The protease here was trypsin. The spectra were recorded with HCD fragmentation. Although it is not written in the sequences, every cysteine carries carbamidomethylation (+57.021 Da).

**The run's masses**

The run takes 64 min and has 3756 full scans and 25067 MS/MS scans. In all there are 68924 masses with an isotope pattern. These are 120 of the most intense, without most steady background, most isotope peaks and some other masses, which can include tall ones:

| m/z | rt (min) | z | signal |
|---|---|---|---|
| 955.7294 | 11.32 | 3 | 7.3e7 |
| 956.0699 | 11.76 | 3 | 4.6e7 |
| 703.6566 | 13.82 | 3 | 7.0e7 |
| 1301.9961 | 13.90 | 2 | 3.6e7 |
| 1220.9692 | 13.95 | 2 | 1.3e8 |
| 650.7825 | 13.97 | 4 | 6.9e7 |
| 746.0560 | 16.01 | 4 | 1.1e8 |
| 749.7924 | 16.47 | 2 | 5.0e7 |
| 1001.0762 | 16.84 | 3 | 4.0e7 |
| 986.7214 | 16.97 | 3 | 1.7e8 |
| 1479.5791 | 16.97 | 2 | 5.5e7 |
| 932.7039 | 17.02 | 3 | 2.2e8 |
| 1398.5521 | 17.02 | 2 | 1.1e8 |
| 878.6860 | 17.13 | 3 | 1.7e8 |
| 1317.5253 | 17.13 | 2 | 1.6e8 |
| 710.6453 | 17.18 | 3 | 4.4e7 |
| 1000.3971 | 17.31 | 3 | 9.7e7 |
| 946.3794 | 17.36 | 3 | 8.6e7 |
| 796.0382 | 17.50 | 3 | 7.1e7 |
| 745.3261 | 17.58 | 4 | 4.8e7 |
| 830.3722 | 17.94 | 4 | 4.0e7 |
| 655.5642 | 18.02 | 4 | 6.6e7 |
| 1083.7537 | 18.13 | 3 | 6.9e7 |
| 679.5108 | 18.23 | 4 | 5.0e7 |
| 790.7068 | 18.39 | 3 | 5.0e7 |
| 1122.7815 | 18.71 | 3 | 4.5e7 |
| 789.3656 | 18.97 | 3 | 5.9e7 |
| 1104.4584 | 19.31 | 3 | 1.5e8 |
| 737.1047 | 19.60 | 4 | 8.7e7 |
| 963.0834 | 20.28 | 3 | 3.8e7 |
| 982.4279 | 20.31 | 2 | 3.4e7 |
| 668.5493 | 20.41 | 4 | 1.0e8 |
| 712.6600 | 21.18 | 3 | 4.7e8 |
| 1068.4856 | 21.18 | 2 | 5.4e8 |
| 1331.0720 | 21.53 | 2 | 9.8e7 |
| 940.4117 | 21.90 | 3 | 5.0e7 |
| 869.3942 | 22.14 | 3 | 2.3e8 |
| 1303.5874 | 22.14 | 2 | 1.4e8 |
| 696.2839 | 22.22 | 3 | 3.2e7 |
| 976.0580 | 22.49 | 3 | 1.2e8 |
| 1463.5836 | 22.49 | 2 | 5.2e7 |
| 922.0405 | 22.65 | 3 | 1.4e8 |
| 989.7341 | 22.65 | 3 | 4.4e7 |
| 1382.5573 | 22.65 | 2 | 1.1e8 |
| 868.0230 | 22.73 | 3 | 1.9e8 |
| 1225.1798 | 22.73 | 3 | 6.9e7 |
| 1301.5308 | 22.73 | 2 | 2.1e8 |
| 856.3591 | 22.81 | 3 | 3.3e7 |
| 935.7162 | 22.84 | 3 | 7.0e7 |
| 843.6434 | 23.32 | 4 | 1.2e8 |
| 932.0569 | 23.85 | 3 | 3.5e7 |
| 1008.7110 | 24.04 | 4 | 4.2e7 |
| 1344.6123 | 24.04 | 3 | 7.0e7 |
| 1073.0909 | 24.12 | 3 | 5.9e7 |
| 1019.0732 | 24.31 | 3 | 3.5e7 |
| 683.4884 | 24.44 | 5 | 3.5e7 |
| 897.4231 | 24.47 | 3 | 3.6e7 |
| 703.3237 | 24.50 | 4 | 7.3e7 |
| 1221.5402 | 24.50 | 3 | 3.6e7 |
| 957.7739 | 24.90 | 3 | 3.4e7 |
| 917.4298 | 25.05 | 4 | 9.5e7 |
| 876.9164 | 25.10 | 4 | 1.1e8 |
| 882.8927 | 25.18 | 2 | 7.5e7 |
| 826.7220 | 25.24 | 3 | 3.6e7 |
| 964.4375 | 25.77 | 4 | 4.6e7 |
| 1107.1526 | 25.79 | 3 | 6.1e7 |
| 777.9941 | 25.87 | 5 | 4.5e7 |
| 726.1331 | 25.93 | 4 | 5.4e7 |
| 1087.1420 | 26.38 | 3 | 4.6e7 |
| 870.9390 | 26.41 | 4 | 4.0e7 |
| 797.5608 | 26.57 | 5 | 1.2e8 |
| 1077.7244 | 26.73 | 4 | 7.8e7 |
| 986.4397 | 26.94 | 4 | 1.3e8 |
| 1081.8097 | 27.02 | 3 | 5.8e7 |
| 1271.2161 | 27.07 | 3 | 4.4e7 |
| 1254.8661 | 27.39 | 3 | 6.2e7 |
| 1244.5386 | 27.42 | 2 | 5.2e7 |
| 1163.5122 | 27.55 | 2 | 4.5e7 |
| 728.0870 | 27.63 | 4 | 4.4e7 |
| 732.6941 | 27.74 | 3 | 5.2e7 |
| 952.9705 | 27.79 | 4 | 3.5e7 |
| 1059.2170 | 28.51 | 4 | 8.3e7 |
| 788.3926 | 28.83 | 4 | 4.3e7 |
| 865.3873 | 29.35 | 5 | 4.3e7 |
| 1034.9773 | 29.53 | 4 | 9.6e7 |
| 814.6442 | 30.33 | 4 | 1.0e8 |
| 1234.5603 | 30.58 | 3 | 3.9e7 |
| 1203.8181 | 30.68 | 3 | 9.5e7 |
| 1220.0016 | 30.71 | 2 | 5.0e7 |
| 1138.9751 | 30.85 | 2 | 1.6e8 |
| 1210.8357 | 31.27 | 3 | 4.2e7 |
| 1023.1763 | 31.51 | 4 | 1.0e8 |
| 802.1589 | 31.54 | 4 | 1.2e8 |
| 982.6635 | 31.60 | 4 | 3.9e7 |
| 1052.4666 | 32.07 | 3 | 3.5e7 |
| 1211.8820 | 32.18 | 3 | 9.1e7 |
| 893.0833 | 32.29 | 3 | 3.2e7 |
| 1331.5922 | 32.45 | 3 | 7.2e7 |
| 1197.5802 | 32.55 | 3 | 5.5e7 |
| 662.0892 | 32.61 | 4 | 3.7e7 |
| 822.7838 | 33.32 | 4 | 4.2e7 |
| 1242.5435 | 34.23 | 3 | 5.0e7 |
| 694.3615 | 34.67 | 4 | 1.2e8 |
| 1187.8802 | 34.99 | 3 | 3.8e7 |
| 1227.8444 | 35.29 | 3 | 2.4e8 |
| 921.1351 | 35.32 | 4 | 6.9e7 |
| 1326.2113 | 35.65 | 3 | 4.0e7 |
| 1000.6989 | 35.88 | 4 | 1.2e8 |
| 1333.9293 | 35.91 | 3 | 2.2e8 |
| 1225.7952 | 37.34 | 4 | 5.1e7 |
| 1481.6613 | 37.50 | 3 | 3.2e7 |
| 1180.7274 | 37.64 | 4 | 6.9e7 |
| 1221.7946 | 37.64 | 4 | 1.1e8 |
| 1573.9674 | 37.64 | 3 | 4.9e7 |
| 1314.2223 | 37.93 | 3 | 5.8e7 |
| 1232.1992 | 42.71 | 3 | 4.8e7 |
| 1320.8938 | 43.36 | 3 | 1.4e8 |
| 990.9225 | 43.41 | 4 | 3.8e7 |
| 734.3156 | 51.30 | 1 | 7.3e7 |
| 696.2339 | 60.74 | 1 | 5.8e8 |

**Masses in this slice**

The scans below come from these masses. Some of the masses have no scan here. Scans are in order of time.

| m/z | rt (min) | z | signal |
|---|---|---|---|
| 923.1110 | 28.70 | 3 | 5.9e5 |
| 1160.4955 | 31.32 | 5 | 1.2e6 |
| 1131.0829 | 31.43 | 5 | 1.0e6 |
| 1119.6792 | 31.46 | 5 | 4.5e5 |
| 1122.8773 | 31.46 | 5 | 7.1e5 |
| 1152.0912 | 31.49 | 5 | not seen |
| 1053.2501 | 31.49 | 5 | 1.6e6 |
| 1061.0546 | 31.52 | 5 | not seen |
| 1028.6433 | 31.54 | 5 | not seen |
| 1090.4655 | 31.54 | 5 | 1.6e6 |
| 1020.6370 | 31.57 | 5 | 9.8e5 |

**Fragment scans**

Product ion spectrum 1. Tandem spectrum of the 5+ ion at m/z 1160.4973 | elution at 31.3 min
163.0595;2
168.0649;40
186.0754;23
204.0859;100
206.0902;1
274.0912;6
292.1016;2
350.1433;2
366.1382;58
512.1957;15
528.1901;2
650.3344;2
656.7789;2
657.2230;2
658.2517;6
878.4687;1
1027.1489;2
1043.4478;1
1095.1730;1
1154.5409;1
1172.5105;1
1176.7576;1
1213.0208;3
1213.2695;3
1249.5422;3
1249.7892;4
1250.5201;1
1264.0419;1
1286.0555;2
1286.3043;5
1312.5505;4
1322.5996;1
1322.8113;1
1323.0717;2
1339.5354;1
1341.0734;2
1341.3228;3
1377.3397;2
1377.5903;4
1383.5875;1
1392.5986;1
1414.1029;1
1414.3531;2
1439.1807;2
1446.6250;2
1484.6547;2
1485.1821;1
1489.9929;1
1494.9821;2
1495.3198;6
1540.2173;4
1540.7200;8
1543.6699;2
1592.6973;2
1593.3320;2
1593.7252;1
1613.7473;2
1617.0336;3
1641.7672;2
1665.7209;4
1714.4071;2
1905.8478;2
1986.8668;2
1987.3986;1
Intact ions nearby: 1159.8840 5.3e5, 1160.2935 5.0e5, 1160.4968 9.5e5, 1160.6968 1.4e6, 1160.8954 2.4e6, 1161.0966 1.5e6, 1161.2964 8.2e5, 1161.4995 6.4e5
Call: AEIHGGSLINLTWTAPGDDYDHGTAHK with an N-glycan of about 2920 Da, composition not settled, taking the precursor as the M+2 isotope peak [good, 90%]
Ion assignments: HexNAc-2H2O (168.06) | HexNAc-H2O (186.08) | HexNAc (204.09) | NeuAc-H2O (274.09) | NeuAc (292.10) | HexHexNAc (366.14) | HexHexNAcFuc (512.20) | Hex2HexNAc (528.19) | y6 (650.33) | y12^2 (656.78) | b9 (878.47) | Y1^3 (1027.15) | y9 (1043.45) | y12 (1312.55) | y13 (1383.59) | Y1^2 (1540.22) | Y1^2 M+1 (1540.72) | Y2^2 (1641.77)

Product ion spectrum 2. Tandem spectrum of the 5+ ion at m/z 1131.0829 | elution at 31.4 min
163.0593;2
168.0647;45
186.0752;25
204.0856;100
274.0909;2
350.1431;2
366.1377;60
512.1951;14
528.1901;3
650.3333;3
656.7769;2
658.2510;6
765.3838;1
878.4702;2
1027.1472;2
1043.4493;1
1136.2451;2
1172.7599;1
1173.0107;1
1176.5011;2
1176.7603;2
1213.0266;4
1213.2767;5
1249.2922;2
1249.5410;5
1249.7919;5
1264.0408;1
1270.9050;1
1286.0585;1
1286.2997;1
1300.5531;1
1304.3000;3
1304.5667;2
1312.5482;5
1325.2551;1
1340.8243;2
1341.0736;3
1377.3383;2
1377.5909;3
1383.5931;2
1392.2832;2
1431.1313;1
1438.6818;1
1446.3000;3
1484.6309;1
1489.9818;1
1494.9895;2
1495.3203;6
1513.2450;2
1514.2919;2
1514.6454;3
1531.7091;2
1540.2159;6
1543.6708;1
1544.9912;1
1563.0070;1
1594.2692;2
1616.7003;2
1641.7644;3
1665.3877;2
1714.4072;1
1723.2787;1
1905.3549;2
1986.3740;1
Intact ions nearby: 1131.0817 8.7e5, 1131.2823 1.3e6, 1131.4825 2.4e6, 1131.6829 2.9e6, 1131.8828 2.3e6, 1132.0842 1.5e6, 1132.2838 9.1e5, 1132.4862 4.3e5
Call: AEIHGGSLINLTWTAPGDDYDHGTAHK plus an N-glycan near 2774 Da; its composition is open, taking the precursor as the M+1 isotope peak [good, 90%]
Ion assignments: HexNAc-2H2O (168.06) | HexNAc-H2O (186.08) | HexNAc (204.09) | NeuAc-H2O (274.09) | HexHexNAc (366.14) | HexHexNAcFuc (512.20) | Hex2HexNAc (528.19) | y6 (650.33) | y12^2 (656.78) | b8 (765.38) | b9 (878.47) | Y1^3 (1027.15) | y9 (1043.45) | y12 (1312.55) | y13 (1383.59) | Y0^2 (1438.68) | y14 (1484.63) | Y1^2 (1540.22) | Y2^2 (1641.76)

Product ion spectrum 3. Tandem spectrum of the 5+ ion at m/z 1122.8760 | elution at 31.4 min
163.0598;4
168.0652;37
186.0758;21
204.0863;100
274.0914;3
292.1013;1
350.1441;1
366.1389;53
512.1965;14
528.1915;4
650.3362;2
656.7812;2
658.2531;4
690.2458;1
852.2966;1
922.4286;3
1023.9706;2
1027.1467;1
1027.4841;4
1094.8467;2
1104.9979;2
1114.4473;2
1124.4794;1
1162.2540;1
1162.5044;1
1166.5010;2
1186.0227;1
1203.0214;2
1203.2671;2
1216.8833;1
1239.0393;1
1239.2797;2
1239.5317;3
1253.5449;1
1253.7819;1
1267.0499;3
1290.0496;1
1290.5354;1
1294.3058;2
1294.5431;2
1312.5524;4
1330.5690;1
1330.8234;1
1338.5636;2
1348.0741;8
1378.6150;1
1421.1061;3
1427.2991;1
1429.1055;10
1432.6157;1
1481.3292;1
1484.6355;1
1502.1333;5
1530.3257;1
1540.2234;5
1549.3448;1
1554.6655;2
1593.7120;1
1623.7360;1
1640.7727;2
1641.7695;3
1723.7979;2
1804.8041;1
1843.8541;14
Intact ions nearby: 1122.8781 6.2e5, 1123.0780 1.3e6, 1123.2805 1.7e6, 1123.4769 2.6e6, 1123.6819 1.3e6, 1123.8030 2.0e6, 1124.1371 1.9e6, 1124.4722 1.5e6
Call: unknown

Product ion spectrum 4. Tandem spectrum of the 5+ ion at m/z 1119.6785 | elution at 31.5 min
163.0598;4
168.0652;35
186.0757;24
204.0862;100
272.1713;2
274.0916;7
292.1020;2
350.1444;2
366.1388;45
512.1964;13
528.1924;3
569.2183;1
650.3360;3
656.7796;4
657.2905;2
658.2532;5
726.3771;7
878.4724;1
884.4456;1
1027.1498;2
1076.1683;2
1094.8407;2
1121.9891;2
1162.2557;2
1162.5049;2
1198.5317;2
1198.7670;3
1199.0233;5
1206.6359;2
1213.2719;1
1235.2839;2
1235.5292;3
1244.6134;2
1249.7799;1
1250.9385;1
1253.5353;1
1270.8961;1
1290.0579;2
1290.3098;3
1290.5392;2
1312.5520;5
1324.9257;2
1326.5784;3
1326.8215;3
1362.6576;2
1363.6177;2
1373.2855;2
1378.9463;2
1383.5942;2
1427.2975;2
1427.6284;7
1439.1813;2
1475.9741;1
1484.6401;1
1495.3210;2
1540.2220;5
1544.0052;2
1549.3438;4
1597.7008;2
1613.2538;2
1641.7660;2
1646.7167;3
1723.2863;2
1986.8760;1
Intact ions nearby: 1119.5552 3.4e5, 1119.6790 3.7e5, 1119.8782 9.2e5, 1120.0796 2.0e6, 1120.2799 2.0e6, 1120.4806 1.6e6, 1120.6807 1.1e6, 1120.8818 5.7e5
Call: AEIHGGSLIN[+2715.9626]LTWTAPGDDYDHGTAHK via the M+2 peak [good, 90%]
Ion assignments: HexNAc-2H2O (168.07) | HexNAc-H2O (186.08) | HexNAc (204.09) | NeuAc-H2O (274.09) | NeuAc (292.10) | HexHexNAc (366.14) | HexHexNAcFuc (512.20) | Hex2HexNAc (528.19) | y6 (650.34) | y12^2 (656.78) | b9 (878.47) | Y1^3 (1027.15) | Y2^3 (1094.84) | b12 (1206.64) | y12 (1312.55) | y13 (1383.59) | y14 (1484.64) | Y1^2 (1540.22) | Y1+Fuc^2 (1613.25) | Y2^2 (1641.77)

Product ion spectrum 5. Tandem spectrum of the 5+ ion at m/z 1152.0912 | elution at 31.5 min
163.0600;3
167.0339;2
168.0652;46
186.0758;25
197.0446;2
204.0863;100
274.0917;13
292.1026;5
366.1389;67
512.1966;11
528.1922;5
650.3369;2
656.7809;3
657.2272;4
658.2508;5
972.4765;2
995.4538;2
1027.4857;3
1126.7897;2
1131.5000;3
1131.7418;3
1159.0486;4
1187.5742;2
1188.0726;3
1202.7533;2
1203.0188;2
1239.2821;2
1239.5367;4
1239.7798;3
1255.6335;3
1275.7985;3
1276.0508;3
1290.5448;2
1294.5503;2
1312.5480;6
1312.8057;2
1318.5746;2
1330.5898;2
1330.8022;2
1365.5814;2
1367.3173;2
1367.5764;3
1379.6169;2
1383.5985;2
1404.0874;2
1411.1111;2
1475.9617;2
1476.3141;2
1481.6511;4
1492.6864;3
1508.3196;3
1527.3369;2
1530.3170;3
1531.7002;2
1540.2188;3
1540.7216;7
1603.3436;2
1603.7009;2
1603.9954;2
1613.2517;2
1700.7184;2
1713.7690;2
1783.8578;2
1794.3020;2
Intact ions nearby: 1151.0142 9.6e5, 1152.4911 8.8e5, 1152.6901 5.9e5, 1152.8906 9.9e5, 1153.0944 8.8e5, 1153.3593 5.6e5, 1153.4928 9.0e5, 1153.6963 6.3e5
Call: no peptide assigned

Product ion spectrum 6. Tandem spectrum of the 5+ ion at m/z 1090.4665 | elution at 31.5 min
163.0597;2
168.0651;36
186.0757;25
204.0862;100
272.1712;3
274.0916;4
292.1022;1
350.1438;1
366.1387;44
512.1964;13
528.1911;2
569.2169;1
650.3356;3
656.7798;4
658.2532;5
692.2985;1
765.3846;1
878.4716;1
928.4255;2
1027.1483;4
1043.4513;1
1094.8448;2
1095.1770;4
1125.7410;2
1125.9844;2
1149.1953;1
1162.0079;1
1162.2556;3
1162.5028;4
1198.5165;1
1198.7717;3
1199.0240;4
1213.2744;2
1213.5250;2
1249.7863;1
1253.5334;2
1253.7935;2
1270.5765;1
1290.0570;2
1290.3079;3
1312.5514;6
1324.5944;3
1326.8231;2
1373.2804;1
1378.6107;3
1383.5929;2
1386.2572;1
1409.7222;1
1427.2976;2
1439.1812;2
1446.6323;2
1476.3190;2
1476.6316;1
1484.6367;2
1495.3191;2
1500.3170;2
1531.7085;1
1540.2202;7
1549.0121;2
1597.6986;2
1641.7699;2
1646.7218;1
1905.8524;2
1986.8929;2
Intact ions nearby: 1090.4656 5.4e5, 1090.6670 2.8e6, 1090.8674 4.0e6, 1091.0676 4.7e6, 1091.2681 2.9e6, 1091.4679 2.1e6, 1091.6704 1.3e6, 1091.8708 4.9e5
Call: AEIHGGSLINLTWTAPGDDYDHGTAHK, glycosylated (about 2571 Da of glycan, composition uncertain), taking the precursor as the M+1 isotope peak [good, 90%]
Ion assignments: HexNAc-2H2O (168.07) | HexNAc-H2O (186.08) | HexNAc (204.09) | NeuAc-H2O (274.09) | NeuAc (292.10) | HexHexNAc (366.14) | HexHexNAcFuc (512.20) | Hex2HexNAc (528.19) | y6 (650.34) | y12^2 (656.78) | y13^2 (692.30) | b8 (765.38) | b9 (878.47) | y8 (928.43) | Y1^3 (1027.15) | y9 (1043.45) | Y2^3 (1094.84) | Y2^3 M+1 (1095.18) | y12 (1312.55) | y13 (1383.59) | y14 (1484.64) | Y1^2 (1540.22) | Y2^2 (1641.77)

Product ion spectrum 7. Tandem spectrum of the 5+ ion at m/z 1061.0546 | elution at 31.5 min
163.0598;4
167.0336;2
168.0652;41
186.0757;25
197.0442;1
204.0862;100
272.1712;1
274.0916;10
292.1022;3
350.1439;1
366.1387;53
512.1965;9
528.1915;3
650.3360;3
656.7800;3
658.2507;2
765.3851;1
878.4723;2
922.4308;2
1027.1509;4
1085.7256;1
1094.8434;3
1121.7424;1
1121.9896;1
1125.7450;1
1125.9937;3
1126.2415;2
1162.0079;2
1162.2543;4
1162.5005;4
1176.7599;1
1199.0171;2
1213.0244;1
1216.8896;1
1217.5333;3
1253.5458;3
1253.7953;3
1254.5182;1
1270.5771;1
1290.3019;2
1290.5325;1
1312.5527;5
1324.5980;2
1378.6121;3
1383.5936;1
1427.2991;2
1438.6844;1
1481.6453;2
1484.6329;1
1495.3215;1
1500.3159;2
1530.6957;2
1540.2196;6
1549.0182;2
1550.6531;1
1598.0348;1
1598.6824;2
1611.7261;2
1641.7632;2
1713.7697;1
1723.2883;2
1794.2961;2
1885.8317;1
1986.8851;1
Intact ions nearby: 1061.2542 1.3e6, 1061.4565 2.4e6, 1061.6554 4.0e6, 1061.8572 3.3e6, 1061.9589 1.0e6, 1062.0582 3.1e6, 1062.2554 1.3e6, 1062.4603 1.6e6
Call: AEIHGGSLIN[+2424.8671]LTWTAPGDDYDHGTAHK [good, 90%]
Ion assignments: HexNAc-2H2O (168.07) | HexNAc-H2O (186.08) | HexNAc (204.09) | NeuAc-H2O (274.09) | NeuAc (292.10) | HexHexNAc (366.14) | HexHexNAcFuc (512.20) | Hex2HexNAc (528.19) | y6 (650.34) | y12^2 (656.78) | b8 (765.39) | b9 (878.47) | Y1^3 (1027.15) | Y2^3 (1094.84) | y12 (1312.55) | y13 (1383.59) | Y0^2 (1438.68) | y14 (1484.63) | Y1^2 (1540.22) | Y2^2 (1641.76)

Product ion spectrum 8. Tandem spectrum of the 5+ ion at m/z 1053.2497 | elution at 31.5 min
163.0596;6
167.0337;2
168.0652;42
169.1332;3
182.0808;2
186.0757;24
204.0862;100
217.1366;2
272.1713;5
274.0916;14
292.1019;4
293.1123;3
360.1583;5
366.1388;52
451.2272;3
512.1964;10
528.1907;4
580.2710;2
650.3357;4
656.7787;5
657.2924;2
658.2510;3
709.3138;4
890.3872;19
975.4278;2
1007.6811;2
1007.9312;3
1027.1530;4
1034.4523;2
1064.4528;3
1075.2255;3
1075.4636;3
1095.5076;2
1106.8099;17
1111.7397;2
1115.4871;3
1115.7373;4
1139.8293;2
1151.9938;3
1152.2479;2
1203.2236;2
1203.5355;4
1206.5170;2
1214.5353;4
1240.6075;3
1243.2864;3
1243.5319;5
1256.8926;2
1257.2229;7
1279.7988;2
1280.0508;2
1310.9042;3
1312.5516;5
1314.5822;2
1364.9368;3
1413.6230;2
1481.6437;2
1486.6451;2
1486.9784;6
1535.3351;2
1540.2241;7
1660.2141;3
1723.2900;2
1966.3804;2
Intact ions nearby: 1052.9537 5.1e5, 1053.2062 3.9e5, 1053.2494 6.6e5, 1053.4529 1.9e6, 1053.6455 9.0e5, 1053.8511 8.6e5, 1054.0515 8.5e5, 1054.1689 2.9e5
Call: no reliable match

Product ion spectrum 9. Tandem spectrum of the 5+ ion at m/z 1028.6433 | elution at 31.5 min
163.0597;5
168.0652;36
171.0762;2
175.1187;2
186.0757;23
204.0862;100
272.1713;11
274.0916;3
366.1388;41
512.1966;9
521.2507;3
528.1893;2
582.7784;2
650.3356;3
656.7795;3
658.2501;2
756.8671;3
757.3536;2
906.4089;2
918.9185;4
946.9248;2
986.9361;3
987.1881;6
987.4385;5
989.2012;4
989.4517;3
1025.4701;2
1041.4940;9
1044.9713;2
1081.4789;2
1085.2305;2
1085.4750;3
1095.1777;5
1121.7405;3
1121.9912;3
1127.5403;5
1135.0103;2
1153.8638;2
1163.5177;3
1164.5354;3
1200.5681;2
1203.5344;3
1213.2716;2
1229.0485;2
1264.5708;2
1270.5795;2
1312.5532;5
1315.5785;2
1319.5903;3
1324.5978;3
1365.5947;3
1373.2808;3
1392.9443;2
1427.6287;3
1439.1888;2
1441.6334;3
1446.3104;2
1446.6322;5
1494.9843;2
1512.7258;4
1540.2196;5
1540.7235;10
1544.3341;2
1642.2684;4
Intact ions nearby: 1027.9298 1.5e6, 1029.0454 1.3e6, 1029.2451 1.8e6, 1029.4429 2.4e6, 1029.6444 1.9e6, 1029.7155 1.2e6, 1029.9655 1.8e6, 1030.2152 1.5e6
Call: no peptide assigned

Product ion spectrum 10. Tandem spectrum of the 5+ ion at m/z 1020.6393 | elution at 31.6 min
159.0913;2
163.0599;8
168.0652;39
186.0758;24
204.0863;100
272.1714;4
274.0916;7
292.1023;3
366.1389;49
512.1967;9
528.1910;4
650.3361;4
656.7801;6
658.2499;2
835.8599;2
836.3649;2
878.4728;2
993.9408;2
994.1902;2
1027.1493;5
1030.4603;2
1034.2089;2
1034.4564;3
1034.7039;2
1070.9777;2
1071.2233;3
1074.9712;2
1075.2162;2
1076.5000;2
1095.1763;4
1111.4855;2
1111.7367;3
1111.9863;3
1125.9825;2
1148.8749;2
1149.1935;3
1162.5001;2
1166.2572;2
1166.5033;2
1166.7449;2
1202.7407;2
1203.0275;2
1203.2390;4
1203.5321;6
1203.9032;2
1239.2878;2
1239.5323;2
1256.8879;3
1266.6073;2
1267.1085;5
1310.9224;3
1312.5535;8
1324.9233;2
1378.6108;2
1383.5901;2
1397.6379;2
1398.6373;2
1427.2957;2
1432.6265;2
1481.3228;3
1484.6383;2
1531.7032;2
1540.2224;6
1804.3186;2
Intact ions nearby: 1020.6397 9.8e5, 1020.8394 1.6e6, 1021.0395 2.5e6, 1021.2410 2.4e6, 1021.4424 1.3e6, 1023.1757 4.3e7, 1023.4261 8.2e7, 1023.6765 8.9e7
Call: AEIHGGSLIN[+2221.7878]LTWTAPGDDYDHGTAHK via the M+1 peak [good, 90%]
Ion assignments: immonium W (159.09) | HexNAc-2H2O (168.07) | HexNAc-H2O (186.08) | HexNAc (204.09) | NeuAc-H2O (274.09) | NeuAc (292.10) | HexHexNAc (366.14) | HexHexNAcFuc (512.20) | Hex2HexNAc (528.19) | y6 (650.34) | y12^2 (656.78) | y15^2 (835.86) | y15^2 M+1 (836.36) | b9 (878.47) | Y1^3 (1027.15) | Y5^3 (1256.89) | y12 (1312.55) | y13 (1383.59) | y14 (1484.64) | Y1^2 (1540.22)

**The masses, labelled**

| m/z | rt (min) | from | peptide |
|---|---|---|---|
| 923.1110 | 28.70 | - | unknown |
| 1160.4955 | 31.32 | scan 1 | AEIHGGSLINLTWTAPGDDYDHGTAHK plus an N-glycan near 2920 Da; its composition is open, taking the precursor as the M+2 isotope peak |
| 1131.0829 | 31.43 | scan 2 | AEIHGGSLINLTWTAPGDDYDHGTAHK, glycosylated (about 2774 Da of glycan, composition uncertain), taking the precursor as the M+1 isotope peak |
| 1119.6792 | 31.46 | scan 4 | AEIHGGSLIN[+2715.9626]LTWTAPGDDYDHGTAHK via the M+2 peak |
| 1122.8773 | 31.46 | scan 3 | unknown |
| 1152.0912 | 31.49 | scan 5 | unknown |
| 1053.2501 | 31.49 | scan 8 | unknown |
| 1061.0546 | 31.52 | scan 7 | AEIHGGSLIN[+2424.8671]LTWTAPGDDYDHGTAHK |
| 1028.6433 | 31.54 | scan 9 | unknown |
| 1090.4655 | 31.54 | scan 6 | AEIHGGSLINLTWTAPGDDYDHGTAHK, glycosylated (about 2571 Da of glycan, composition uncertain), taking the precursor as the M+1 isotope peak |
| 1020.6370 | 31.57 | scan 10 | AEIHGGSLIN[+2221.7878]LTWTAPGDDYDHGTAHK via the M+1 peak |